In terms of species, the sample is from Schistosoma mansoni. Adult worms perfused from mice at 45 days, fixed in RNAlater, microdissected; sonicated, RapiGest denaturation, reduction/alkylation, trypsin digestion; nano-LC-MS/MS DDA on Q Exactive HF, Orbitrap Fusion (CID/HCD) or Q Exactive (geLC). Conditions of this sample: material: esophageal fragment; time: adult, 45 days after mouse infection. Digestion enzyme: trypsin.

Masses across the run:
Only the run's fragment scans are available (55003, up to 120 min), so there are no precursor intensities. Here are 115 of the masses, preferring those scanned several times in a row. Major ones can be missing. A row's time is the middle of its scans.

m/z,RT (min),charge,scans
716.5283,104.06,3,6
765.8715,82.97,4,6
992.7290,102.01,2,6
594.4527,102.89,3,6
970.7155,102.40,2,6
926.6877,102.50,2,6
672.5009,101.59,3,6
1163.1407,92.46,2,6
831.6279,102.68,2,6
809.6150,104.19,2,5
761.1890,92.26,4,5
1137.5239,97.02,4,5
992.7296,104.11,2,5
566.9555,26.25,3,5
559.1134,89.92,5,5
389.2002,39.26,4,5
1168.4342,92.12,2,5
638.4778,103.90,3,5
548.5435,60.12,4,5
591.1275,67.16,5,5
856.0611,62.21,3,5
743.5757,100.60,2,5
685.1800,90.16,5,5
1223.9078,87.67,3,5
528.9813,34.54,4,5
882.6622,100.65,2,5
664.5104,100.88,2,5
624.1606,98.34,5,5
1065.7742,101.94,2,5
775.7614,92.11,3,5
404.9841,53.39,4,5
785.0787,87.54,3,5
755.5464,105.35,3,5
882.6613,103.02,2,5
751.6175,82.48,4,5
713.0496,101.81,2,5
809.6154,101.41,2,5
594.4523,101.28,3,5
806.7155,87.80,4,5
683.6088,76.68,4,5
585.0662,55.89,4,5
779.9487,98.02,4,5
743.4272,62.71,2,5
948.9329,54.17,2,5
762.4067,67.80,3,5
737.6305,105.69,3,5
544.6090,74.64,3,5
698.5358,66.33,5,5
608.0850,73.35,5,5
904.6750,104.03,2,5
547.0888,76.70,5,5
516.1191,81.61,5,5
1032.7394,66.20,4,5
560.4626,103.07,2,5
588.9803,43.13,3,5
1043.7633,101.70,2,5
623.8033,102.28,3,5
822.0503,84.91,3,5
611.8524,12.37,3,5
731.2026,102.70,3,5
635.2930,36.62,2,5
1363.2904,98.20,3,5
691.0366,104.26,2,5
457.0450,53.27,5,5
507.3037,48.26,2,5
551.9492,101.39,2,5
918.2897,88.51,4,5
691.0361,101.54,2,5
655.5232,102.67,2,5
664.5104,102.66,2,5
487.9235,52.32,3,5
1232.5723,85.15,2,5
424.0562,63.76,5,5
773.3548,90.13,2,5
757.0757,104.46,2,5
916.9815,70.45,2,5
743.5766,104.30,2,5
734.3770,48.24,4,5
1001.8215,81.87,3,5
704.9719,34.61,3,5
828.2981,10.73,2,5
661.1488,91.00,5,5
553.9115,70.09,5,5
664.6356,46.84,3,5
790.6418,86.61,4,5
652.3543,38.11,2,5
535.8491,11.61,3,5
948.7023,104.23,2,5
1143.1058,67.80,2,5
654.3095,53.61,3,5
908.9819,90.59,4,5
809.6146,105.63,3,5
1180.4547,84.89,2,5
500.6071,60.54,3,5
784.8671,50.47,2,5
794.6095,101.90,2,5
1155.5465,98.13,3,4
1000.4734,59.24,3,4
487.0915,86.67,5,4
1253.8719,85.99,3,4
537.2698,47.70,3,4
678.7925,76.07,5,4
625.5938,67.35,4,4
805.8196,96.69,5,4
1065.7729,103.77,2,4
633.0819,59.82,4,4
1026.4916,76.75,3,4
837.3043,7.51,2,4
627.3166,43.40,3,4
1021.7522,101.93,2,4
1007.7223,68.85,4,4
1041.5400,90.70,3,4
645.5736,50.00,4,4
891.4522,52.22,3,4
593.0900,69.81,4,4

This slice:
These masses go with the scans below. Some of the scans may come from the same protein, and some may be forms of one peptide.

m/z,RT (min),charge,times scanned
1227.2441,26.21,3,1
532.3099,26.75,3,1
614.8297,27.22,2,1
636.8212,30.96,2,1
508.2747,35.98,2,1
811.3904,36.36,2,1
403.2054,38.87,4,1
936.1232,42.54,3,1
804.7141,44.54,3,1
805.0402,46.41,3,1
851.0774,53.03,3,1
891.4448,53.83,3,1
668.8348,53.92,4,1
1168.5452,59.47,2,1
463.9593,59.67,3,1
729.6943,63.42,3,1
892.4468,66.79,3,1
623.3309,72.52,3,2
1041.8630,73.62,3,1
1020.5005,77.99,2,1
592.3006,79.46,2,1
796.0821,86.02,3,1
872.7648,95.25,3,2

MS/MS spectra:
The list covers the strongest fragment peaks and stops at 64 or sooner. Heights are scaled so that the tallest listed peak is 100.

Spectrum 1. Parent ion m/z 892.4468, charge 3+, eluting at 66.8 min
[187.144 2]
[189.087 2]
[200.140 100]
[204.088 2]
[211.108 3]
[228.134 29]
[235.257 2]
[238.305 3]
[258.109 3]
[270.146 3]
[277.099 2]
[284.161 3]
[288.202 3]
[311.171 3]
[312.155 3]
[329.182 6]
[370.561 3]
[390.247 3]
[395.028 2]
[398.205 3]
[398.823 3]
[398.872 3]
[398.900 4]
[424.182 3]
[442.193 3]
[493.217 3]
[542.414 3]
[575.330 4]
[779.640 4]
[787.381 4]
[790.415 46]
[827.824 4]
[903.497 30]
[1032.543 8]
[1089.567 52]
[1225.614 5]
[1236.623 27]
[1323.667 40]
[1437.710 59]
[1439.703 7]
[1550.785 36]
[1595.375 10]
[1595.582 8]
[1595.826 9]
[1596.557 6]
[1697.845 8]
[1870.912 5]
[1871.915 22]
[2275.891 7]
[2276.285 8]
Best match: NITSSTTVSSFLNSFGEIGSAGQSKR, 99%
Assignments:
ion	m/z
int TS	189.087
a2	200.140
b2-NH3	211.108
b2	228.134
b3-H2O	311.171
b3-NH3	312.155
b3	329.182
y3	390.247
b4-H2O	398.205
y5	575.330
b8-NH3	787.381
y8	790.415
y9	903.497
y10	1032.543
y11	1089.567
y12	1236.623
y13	1323.667
y14	1437.710
b14	1439.703
y15	1550.785
y16	1697.845
y18	1871.915

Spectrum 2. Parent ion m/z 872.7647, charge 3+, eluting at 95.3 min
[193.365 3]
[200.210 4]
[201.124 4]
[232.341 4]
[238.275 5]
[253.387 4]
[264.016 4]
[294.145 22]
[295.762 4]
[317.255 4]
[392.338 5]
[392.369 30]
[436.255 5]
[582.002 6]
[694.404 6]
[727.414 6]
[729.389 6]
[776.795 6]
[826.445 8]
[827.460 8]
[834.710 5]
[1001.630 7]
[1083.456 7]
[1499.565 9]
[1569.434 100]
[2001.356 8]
Best match: QLFYWDALGEFPEPPPPPIQFQ, 60%
Assignments:
ion	m/z
y2	294.145
y6	729.389
y7	826.445

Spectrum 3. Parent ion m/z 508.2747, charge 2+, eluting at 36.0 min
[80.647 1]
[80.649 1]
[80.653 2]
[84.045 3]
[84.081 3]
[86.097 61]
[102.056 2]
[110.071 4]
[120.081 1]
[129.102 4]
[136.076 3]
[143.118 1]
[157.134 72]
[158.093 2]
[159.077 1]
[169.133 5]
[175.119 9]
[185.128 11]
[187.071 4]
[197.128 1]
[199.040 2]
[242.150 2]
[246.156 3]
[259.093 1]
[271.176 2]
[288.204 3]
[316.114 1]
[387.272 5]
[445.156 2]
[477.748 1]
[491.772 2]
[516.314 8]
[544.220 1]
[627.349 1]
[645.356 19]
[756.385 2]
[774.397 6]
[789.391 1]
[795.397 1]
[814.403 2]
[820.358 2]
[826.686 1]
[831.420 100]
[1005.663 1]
Best match: AIGEEEVLR, 99%
Assignments:
ion	m/z
immonium E-H2O	84.045
immonium L/I	86.097
immonium E	102.056
a2	157.134
y1-NH3	158.093
int GE-CO	159.077
y1	175.119
b2	185.128
int GE	187.071
b3	242.150
int EE	259.093
y2-NH3	271.176
y2	288.204
int GEE	316.114
y3	387.272
int GEEE	445.156
y4	516.314
y5-H2O	627.349
y5	645.356
y6-H2O	756.385
y6	774.397
y7	831.420

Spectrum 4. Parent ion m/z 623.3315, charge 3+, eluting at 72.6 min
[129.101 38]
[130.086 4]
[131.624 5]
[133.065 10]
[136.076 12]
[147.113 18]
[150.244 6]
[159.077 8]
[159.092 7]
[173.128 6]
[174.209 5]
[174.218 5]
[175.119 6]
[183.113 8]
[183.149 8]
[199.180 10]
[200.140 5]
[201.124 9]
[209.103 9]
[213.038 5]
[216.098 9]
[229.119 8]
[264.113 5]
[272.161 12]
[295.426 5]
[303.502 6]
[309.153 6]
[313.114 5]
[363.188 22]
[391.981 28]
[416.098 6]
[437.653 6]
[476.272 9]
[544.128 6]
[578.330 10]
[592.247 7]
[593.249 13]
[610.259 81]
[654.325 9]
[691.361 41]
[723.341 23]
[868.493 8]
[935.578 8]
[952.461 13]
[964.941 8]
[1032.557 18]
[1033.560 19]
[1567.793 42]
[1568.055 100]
Best match: HAADTNILDLINTLSEK, 99%
Assignments:
ion	m/z
y1-H2O	129.101
y1-NH3	130.086
y1	147.113
b2	209.103
y3	363.188
y4	476.272
b6-H2O	592.247
b6	610.259
y6	691.361
b7	723.341
y9	1032.557
y9 iso1	1033.560

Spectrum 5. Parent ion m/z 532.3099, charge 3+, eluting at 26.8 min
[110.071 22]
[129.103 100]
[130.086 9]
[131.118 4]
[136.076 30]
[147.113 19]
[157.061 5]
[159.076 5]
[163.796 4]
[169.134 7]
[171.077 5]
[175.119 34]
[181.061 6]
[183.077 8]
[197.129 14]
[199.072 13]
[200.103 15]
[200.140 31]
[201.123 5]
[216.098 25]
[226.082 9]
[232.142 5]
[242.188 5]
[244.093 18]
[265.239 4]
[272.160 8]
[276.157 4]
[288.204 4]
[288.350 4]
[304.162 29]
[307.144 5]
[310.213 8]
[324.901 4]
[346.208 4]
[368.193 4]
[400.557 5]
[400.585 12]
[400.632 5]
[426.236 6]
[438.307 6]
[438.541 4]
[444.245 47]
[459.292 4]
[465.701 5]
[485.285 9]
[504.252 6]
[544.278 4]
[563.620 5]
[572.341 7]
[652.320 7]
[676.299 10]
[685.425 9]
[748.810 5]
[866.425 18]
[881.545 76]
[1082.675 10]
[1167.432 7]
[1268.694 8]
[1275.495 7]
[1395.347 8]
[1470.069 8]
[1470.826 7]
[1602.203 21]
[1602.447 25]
Best match: NESAIAKPVLKPAEK, 99%
Assignments:
ion	m/z
y1-H2O	129.103
y1-NH3	130.086
y1	147.113
a2	216.098
b2-H2O	226.082
b2	244.093
int SAI	272.160
y2	276.157
int PVL	310.213
y4-H2O	426.236
int KPVL	438.307
y4	444.245
y5	572.341
y6	685.425
y8	881.545

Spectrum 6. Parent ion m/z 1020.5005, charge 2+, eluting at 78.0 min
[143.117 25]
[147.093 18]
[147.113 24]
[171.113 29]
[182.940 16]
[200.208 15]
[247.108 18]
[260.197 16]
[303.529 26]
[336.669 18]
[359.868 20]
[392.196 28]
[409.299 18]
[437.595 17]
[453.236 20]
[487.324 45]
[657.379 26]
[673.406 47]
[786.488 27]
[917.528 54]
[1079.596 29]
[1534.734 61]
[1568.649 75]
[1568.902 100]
Best match: AVYTAGEDGC(cam)VMLWNLLK, 90%
Assignments:
ion	m/z
a2	143.117
y1	147.113
b2	171.113
y2	260.197
y4	487.324
y5	673.406
y6	786.488
y7	917.528
y13	1534.734

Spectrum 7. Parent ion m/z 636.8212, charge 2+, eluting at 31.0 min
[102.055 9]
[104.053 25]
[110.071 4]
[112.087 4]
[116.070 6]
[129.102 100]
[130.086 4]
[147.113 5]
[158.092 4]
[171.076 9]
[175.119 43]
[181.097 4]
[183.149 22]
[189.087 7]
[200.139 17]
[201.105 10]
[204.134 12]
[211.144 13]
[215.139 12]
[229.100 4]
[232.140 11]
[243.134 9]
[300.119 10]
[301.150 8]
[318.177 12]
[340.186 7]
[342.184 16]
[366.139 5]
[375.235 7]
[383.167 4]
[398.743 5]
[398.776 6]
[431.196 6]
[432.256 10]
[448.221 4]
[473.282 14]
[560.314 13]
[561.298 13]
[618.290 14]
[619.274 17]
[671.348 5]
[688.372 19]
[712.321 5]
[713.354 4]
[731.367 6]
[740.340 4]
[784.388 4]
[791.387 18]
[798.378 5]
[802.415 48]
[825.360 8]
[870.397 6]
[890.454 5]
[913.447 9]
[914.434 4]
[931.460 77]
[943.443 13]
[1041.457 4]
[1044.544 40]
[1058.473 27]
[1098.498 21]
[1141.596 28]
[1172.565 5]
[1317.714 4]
Best match: MPLENQQTVGR, 99%
Assignments:
ion	m/z
immonium E	102.055
immonium M	104.053
immonium R-NH3	112.087
y1-NH3	158.092
y1	175.119
int PL-CO	183.149
a2	201.105
int PL	211.144
int LE-CO	215.139
b2	229.100
y2	232.140
int LE	243.134
int PLE	340.186
b3	342.184
y4	432.256
y5	560.314
y6-NH3	671.348
y6	688.372
y7	802.415
y8-H2O	913.447
y8-NH3	914.434
y8	931.460
y9	1044.544
y10	1141.596

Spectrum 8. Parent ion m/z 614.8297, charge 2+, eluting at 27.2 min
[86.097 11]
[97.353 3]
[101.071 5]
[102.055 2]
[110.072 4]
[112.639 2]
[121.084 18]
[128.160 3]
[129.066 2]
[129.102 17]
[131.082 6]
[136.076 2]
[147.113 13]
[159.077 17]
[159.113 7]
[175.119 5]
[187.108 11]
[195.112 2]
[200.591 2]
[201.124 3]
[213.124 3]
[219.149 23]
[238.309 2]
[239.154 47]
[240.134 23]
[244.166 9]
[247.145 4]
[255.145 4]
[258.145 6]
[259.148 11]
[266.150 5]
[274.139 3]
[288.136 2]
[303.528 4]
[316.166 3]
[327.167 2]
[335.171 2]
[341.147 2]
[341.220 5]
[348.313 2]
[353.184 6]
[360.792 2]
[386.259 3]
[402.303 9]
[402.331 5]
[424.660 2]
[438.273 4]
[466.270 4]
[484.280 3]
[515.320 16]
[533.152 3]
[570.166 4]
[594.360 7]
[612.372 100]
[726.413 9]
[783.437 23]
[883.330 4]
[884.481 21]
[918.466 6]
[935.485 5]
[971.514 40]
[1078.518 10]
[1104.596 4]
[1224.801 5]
Best match: ASVSTGNPPASIK, 99%
Assignments:
ion	m/z
immonium L/I	86.097
y1-H2O	129.102
a2	131.082
y1	147.113
b2	159.077
int SV-CO	159.113
int SV	187.108
int PP	195.112
int SI	201.124
b3-H2O	240.134
b3	258.145
int PPA	266.150
int SVS	274.139
b4-H2O	327.167
int PPAS	353.184
int PPASI	466.270
y5	515.320
y6-H2O	594.360
y6	612.372
y7	726.413
y8	783.437
y9	884.481
y10	971.514

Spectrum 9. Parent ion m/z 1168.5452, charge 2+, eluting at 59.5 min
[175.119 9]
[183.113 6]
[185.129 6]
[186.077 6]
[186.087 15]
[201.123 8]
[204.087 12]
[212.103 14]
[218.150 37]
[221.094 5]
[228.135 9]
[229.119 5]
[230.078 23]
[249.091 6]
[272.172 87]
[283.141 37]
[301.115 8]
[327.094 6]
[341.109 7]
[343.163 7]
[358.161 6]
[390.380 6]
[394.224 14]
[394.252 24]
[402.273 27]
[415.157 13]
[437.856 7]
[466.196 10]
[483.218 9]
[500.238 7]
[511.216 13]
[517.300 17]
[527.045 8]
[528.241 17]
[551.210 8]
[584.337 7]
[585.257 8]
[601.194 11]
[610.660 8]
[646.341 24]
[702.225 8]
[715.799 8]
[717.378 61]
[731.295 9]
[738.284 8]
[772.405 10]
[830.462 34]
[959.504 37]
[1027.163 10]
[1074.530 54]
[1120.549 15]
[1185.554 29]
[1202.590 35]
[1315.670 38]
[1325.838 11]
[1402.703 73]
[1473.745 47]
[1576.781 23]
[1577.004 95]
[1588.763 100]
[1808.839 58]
Best match: LNDNAGYDASLQDELAEDAIAK, 99%
Assignments:
ion	m/z
int LA	185.129
int NA	186.087
y2-NH3	201.123
y2	218.150
int GY	221.094
b2	228.135
int ND	230.078
int DNA	301.115
b3	343.163
int DEL	358.161
y4	402.273
int NDNA	415.157
b5-NH3	511.216
y5	517.300
b5	528.241
b6	585.257
y6	646.341
y7	717.378
b7-NH3	731.295
y8	830.462
y9	959.504
y10	1074.530
y11-NH3	1185.554
y11	1202.590
y12	1315.670
y13	1402.703
y14	1473.745
y15	1588.763
y17	1808.839

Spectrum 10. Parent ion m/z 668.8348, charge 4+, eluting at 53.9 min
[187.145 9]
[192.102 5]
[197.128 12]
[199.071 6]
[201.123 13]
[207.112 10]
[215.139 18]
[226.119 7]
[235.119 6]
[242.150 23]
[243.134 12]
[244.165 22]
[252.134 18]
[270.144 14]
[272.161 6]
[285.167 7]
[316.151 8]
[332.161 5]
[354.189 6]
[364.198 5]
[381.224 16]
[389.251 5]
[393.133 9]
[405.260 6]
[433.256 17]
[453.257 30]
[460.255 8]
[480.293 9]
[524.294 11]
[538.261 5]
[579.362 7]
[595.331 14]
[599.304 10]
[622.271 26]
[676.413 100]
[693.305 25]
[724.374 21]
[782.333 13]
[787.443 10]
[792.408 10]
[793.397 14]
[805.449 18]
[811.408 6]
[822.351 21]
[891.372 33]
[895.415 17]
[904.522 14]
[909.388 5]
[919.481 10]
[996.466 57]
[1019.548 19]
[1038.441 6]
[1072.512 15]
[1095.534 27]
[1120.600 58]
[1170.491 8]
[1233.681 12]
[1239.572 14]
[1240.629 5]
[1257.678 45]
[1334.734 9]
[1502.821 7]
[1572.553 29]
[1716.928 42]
Best match: RQS(ph)VAAESFNPATITDVEPVVHPK, 98%
Assignments:
ion	m/z
int TI-CO	187.145
int PV	197.128
int TI	215.139
int HP	235.119
int VAA	242.150
y2	244.165
int PAT-H2O	252.134
int PAT	270.144
b2	285.167
int TDV	316.151
b3-H3PO4	354.189
y3-NH3	364.198
y3	381.224
int PVVH	433.256
b4-H3PO4	453.257
y4	480.293
b5-H3PO4	524.294
y5	579.362
b6-H3PO4	595.331
int PATITD	599.304
b5	622.271
y6	676.413
b6	693.305
b7-H3PO4	724.374
y7-H2O	787.443
y7	805.449
b8-H3PO4	811.408
b7	822.351
b8-H2O	891.372
y8	904.522
b8	909.388
y9	1019.548
b9-H2O	1038.441
b10-H3PO4	1072.512
y10	1120.600
b10	1170.491
y11	1233.681
y12	1334.734
y14	1502.821

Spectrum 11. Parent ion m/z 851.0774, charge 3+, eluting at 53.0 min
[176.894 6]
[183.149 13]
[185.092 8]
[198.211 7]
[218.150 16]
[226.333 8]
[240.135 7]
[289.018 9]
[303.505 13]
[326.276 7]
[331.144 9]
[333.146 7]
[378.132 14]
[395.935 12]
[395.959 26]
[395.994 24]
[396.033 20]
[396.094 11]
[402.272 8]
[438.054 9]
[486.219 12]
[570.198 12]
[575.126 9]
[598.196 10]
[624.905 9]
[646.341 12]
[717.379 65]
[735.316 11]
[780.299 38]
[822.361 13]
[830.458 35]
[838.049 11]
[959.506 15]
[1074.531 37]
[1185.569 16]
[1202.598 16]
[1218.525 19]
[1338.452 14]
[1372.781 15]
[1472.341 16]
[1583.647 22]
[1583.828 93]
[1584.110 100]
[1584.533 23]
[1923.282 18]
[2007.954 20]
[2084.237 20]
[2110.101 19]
Compared with scan 9, the neutral mass is about 215.13 Da heavier. Recurring here: scan 9's y2, y4, y6, y7, y8, y9, y10 and y11.
Best match: SKLNDNAGYDASLQDELAEDAIAK, 90%
Assignments:
ion	m/z
y2	218.150
y4	402.272
int LQDE	486.219
y6	646.341
y7	717.379
y8	830.458
y9	959.506
y10	1074.531
y11-NH3	1185.569
y11	1202.598

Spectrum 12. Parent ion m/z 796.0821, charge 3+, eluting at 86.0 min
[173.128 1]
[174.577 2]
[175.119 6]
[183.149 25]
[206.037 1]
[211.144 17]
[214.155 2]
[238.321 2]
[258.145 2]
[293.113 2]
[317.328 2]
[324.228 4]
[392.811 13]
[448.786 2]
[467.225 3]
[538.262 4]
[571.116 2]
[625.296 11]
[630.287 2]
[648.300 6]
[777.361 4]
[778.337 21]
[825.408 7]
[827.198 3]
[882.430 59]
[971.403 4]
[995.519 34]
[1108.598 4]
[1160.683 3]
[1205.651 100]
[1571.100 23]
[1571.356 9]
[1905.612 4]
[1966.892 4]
Best match: QLYENFLSSVPLLGSLSAYER, 99%
Assignments:
ion	m/z
y1	175.119
int PL-CO	183.149
int PL	211.144
a2	214.155
int LGS	258.145
int YE	293.113
int PLL	324.228
y3	467.225
y4	538.262
y5	625.296
b5-H2O	630.287
b5	648.300
b6-H2O	777.361
b6-NH3	778.337
y7	825.408
y8	882.430
y9	995.519
y10	1108.598
y11	1205.651

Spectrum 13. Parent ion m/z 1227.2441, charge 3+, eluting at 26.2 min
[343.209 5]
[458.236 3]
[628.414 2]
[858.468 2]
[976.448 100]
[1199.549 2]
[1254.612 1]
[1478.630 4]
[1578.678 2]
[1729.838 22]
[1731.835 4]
Best match: no reliable match

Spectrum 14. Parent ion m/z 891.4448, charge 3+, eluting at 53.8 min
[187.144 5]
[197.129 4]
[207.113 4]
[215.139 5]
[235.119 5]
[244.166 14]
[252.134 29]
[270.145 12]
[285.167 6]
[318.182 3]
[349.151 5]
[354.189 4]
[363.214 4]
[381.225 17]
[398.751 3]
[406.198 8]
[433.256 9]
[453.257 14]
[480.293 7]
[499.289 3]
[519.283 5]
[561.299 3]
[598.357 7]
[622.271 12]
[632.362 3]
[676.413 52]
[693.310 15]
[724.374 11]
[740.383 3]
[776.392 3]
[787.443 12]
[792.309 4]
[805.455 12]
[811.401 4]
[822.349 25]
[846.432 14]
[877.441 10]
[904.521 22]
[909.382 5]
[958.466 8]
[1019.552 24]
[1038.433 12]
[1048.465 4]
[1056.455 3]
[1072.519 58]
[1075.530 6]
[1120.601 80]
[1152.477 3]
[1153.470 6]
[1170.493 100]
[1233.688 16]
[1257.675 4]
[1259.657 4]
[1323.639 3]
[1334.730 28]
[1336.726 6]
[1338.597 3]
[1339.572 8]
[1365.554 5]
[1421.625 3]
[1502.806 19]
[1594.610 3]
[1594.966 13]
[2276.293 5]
Same neutral mass as scan 10, at another charge and at about the same time. Shared peaks include scan 10's y4, y6, y7, y8, y9, y10, y11 and y12.
Best match: RQS(ph)VAAESFNPATITDVEPVVHPK, 98%
Assignments:
ion	m/z
int TI-CO	187.144
int PV	197.129
int TI	215.139
int HP	235.119
y2	244.166
int PAT-H2O	252.134
int PAT	270.145
b2	285.167
int SFN	349.151
b3-H3PO4	354.189
y3-H2O	363.214
y3	381.225
int PVVH	433.256
b4-H3PO4	453.257
y4	480.293
b5	622.271
y6	676.413
b6	693.310
b7-H3PO4	724.374
y7-H2O	787.443
y7	805.455
b8-H3PO4	811.401
b7	822.349
y8	904.521
b8	909.382
b9-H3PO4	958.466
y9	1019.552
b9-H2O	1038.433
b9	1056.455
b10-H3PO4	1072.519
y10	1120.601
b10-H2O	1152.477
b10-NH3	1153.470
b10	1170.493
y11	1233.688
y12	1334.730
b13-H2O	1421.625

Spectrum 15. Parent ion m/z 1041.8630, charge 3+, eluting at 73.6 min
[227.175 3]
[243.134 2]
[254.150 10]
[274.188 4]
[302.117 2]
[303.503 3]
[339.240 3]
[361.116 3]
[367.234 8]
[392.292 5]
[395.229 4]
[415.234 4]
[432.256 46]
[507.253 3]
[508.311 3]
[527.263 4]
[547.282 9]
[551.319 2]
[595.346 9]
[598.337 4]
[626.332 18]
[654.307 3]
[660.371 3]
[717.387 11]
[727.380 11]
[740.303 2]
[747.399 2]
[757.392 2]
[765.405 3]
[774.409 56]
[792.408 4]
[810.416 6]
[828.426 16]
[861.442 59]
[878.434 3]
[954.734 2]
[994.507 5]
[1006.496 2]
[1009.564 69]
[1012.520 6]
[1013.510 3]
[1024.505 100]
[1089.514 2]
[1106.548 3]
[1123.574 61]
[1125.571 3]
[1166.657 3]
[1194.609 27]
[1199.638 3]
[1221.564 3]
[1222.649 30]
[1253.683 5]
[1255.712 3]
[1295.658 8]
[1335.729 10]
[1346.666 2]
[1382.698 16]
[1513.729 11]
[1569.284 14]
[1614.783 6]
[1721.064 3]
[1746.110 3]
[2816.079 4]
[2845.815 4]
Best match: GPVLC(cam)VTTPSPLLSSTMSTAVYSGGLDGTVR, 99%
Assignments:
ion	m/z
int LL	227.175
b3	254.150
y2	274.188
a4	339.240
b4	367.234
int PSPL	395.229
y4-NH3	415.234
y4	432.256
int PSPLL	508.311
b5	527.263
y5	547.282
int PSPLLS	595.346
a6	598.337
b6	626.332
y6	660.371
y7	717.387
b7	727.380
y8	774.409
b8-H2O	810.416
b8	828.426
y9	861.442
b10-H2O	994.507
y10-H2O	1006.496
b10	1012.520
y10	1024.505
y11-NH3	1106.548
y11	1123.574
y12	1194.609
b12	1222.649
y13	1295.658
b13	1335.729
y14	1382.698
y15	1513.729
y16	1614.783

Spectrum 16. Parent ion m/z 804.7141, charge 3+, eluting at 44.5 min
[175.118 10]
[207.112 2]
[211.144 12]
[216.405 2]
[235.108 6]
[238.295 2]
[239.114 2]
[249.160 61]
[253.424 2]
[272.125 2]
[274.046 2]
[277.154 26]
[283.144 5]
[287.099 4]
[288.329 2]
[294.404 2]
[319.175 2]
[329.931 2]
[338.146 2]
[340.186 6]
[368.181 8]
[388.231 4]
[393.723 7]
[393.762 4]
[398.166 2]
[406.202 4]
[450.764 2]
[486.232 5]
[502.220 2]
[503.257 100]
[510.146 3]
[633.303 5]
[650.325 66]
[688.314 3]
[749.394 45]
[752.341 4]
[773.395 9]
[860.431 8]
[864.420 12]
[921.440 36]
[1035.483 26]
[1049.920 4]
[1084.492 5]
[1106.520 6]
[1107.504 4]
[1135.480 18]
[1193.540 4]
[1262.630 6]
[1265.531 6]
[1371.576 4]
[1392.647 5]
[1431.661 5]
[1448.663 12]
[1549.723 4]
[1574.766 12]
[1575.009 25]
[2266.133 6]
Best match: IYFNSTHTGPTSANGDVFPSSGR, 99%
Assignments:
ion	m/z
y1	175.118
int TH	239.114
a2	249.160
int GDV	272.125
b2	277.154
int NGD	287.099
y3	319.175
y4	406.202
y5-NH3	486.232
y5	503.257
y6-NH3	633.303
y6	650.325
y7	749.394
y8	864.420
y9	921.440
y10	1035.483
y11	1106.520
y15	1448.663
y16	1549.723

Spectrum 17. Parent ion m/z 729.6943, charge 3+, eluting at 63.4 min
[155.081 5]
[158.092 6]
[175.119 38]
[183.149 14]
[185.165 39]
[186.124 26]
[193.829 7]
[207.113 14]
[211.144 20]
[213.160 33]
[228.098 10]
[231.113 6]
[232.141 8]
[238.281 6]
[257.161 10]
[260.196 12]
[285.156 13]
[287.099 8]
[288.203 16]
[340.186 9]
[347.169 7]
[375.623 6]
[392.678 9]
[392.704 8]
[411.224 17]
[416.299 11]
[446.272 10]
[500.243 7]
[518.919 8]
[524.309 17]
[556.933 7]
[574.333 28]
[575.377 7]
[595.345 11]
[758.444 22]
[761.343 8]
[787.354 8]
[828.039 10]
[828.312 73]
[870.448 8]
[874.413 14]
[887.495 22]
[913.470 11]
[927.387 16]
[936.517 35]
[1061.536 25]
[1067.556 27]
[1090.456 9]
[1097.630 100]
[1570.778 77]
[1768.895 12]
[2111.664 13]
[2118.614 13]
Best match: C(cam)HAC(cam)AEVVYPLEALQTIGR, 99%
Assignments:
ion	m/z
y1-NH3	158.092
y1	175.119
y2	232.141
int PLE	340.186
int PLEA	411.224
y4	446.272
int PLEAL	524.309
y5	574.333
y7	758.444
b7	828.312
y8	887.495
b8	927.387
b9	1090.456
y10	1097.630

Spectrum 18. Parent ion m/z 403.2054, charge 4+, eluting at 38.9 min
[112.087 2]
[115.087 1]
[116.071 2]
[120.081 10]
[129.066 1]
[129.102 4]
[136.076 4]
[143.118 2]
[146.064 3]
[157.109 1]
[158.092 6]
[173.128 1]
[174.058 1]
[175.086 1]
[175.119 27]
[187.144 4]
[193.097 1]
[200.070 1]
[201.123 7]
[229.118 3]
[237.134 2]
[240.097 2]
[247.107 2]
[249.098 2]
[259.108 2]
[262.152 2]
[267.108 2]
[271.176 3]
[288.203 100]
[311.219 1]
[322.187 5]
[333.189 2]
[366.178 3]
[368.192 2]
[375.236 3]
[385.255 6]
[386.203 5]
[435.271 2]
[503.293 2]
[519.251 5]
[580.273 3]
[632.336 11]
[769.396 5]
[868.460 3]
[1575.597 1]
Best match: NFTIEHVHIDAASR, 90%
Assignments:
ion	m/z
immonium R-NH3	112.087
immonium F	120.081
y1-H2O	157.109
y1-NH3	158.092
y1	175.119
y2	262.152
y3	333.189
int EHV	366.178
y5	519.251
y6	632.336
y7	769.396
y8	868.460

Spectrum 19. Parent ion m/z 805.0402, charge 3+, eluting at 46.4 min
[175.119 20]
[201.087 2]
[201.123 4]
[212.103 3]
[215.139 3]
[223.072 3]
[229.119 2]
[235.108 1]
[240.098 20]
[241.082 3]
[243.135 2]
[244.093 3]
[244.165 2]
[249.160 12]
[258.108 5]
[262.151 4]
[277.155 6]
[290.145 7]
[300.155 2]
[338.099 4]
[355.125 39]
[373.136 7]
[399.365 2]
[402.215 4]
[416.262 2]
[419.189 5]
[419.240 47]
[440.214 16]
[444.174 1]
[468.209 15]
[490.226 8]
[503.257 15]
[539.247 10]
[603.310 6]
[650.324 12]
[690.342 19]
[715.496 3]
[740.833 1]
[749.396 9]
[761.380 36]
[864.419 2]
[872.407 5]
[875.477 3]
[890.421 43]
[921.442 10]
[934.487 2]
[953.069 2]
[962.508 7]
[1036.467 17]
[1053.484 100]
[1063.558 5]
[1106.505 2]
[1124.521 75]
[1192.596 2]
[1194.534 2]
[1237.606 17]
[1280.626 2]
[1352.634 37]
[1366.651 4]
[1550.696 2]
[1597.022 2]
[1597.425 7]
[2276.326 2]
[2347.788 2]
Compared with scan 16, this peptide measures about 0.98 Da heavier. Shared peaks include scan 16's b2, y1, y5, y6, y7, y8 and y9. Moved by the same mass: scan 16's y10 to 1036.467, y16 to 1550.696.
Best match: IYFNSTHTGPTSAN(deam)GDVFPSSGR, 90%
Assignments:
ion	m/z
y1	175.119
a2	249.160
b2	277.155
y5	503.257
y6	650.324
y7	749.396
y8	864.419
y9	921.442
y10	1036.467
y12	1194.534
y16	1550.696

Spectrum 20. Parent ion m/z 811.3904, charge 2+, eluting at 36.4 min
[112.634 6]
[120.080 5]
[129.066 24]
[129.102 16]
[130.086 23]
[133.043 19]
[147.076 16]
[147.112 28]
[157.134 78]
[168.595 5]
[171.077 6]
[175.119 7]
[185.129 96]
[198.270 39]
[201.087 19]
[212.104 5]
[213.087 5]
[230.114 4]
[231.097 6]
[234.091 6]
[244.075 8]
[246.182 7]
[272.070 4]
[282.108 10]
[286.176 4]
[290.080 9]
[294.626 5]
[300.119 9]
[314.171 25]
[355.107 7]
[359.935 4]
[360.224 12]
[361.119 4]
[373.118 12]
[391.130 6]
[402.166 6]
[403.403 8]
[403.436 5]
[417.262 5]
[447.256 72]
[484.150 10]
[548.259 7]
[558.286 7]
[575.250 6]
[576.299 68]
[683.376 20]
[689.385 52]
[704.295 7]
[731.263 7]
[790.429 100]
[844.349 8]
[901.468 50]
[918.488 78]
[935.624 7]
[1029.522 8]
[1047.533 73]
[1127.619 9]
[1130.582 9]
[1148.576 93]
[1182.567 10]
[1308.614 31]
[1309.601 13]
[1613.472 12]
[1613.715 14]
Best match: LAEC(cam)TEQTLESNVK, 99%
Assignments:
ion	m/z
y1-H2O	129.102
y1-NH3	130.086
immonium C(cam)	133.043
y1	147.112
a2	157.134
b2	185.129
int AE	201.087
int QT-H2O	212.104
int TE-H2O	213.087
int QT	230.114
int TE	231.097
y2	246.182
int EC(cam)-H2O	272.070
a3	286.176
int EC(cam)	290.080
b3	314.171
y3	360.224
int AEC(cam)	361.119
int EC(cam)T-H2O	373.118
int EC(cam)T	391.130
y4	447.256
y5-H2O	558.286
b5	575.250
y5	576.299
y6	689.385
b6	704.295
y7	790.429
y8-NH3	901.468
y8	918.488
y9-H2O	1029.522
y9	1047.533
y10	1148.576
y11	1308.614

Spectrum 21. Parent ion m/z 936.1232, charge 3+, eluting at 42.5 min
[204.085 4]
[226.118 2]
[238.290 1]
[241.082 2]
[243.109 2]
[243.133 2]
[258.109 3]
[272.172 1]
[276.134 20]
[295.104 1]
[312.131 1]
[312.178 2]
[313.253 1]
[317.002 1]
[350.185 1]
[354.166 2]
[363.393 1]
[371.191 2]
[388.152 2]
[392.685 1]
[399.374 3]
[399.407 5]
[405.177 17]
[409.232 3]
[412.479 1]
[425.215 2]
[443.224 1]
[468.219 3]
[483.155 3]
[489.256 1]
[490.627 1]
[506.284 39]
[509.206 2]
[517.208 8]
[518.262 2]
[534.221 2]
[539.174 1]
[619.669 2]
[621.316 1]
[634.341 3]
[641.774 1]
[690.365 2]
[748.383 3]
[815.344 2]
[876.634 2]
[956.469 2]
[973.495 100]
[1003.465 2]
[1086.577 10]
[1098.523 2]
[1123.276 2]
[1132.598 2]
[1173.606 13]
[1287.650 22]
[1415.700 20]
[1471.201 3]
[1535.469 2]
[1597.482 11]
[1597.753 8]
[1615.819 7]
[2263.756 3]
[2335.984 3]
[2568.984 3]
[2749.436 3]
Best match: FQELESGNNATSIQNSLPQNQPPHR, 99%
Assignments:
ion	m/z
int PQ	226.118
int QN	243.109
int EL	243.133
int QE	258.109
b2	276.134
y2	312.178
int QEL	371.191
b3-NH3	388.152
b3	405.177
y3	409.232
int SIQN	443.224
int PQNQ	468.219
y4-NH3	489.256
y4	506.284
b4	518.262
y5	634.341
y6	748.383
y8-NH3	956.469
y8	973.495
y9	1086.577
y10	1173.606
y11	1287.650
y12	1415.700
y14	1615.819

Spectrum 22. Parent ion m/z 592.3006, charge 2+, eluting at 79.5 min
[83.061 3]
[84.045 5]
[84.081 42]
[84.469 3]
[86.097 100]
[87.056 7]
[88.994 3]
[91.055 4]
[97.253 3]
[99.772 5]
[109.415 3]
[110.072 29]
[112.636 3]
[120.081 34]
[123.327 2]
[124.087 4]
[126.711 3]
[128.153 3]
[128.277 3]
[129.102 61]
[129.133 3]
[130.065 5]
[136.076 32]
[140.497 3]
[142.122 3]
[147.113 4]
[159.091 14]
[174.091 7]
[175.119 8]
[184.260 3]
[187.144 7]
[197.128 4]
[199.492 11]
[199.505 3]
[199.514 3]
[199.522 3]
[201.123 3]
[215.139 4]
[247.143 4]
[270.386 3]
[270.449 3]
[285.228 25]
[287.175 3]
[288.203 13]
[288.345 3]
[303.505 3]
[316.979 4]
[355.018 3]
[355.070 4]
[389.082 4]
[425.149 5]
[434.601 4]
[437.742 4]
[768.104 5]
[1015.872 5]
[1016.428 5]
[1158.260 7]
Best match: no confident match

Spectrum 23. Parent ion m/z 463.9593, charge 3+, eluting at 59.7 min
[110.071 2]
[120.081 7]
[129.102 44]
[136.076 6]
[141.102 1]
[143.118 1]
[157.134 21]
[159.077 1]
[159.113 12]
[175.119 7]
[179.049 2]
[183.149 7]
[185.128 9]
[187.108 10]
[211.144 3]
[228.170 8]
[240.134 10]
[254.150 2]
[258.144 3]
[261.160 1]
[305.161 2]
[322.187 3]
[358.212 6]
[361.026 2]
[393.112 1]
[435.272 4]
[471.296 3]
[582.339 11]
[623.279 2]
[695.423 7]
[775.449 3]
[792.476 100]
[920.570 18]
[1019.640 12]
Best match: LASVVKPIFIFR, 99%
Assignments:
ion	m/z
immonium F	120.081
a2	157.134
int AS	159.077
int SV-CO	159.113
y1	175.119
int PI-CO	183.149
b2	185.128
int SV	187.108
int PI	211.144
int VK	228.170
int ASV-H2O	240.134
b3-H2O	254.150
int ASV	258.144
int IF	261.160
y2-NH3	305.161
y2	322.187
int PIF	358.212
y3	435.272
int PIFI	471.296
y4	582.339
y5	695.423
y6-NH3	775.449
y6	792.476
y7	920.570
y8	1019.640

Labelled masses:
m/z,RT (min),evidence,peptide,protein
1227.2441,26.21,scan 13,unknown,-
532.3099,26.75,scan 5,NESAIAKPVLKPAEK,"Striatin, putative (A0A3Q0KRZ7)"
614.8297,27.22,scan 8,ASVSTGNPPASIK,"Striatin, putative (A0A3Q0KRZ7)"
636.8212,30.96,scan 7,MPLENQQTVGR,LIM zinc-binding domain-containing protein (A0A5K4ESK2)
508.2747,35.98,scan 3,AIGEEEVLR,"NADH dehydrogenase [ubiquinone] 1 alpha subcomplex subunit 9, mitochondrial (A0A3Q0KK25)"
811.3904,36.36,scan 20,LAEC(cam)TEQTLESNVK,"Striatin, putative (A0A3Q0KRZ7)"
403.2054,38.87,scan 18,NFTIEHVHIDAASR,"NADH dehydrogenase [ubiquinone] 1 alpha subcomplex subunit 9, mitochondrial (A0A3Q0KK25)"
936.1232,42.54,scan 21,FQELESGNNATSIQNSLPQNQPPHR,LIM zinc-binding domain-containing protein (A0A5K4ESK2)
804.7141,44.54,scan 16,IYFNSTHTGPTSANGDVFPSSGR,LIM zinc-binding domain-containing protein (A0A5K4ESK2)
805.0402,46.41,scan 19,IYFNSTHTGPTSAN(deam)GDVFPSSGR,LIM zinc-binding domain-containing protein (A0A5K4ESK2)
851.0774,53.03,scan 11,SKLNDNAGYDASLQDELAEDAIAK,"Striatin, putative (A0A3Q0KRZ7)"
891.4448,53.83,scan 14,RQS(ph)VAAESFNPATITDVEPVVHPK,"Camp-dependent protein kinase regulatory chain,putative (G4LUC8)"
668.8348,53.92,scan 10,RQS(ph)VAAESFNPATITDVEPVVHPK,"Camp-dependent protein kinase regulatory chain,putative (G4LUC8)"
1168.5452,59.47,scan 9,LNDNAGYDASLQDELAEDAIAK,"Striatin, putative (A0A3Q0KRZ7)"
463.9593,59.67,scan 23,LASVVKPIFIFR,"Camp-dependent protein kinase regulatory chain,putative (G4LUC8)"
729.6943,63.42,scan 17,C(cam)HAC(cam)AEVVYPLEALQTIGR,LIM zinc-binding domain-containing protein (A0A5K4ESK2)
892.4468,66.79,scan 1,NITSSTTVSSFLNSFGEIGSAGQSKR,"Striatin, putative (A0A3Q0KRZ7)"
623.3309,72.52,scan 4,HAADTNILDLINTLSEK,"Striatin, putative (A0A3Q0KRZ7)"
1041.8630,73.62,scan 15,GPVLC(cam)VTTPSPLLSSTMSTAVYSGGLDGTVR,"Striatin, putative (A0A3Q0KRZ7)"
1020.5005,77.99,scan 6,AVYTAGEDGC(cam)VMLWNLLK,"Striatin, putative (A0A3Q0KRZ7)"
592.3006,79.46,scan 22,unknown,-
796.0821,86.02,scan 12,QLYENFLSSVPLLGSLSAYER,"Camp-dependent protein kinase regulatory chain,putative (G4LUC8)"
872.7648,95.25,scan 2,QLFYWDALGEFPEPPPPPIQFQ (uncertain),"NADH dehydrogenase [ubiquinone] 1 alpha subcomplex subunit 9, mitochondrial (A0A3Q0KK25), if the peptide is right"

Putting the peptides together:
- Scans 1, 4, 5, 6, 8, 9, 11, 15 and 20: 9 peptides of Striatin, putative (A0A3Q0KRZ7). These scans cover residues 113-125, 135-163, 229-252, 333-358, 363-379, 551-568 and 602-632 of its 934 residues.
- Scans 3 and 18: 2 peptides of NADH dehydrogenase [ubiquinone] 1 alpha subcomplex subunit 9, mitochondrial (A0A3Q0KK25). These scans cover residues 137-150 and 190-198 of its 393 residues. Scan 2 may belong here too.
- Scans 7, 16, 17, 19 and 21: 4 peptides of LIM zinc-binding domain-containing protein (A0A5K4ESK2). These scans cover residues 464-482, 564-611 and 622-632 of its 730 residues.
- Scans 10, 12, 14 and 23: 3 peptides of Camp-dependent protein kinase regulatory chain,putative (G4LUC8). These scans cover residues 56-79, 87-98 and 203-223 of its 358 residues.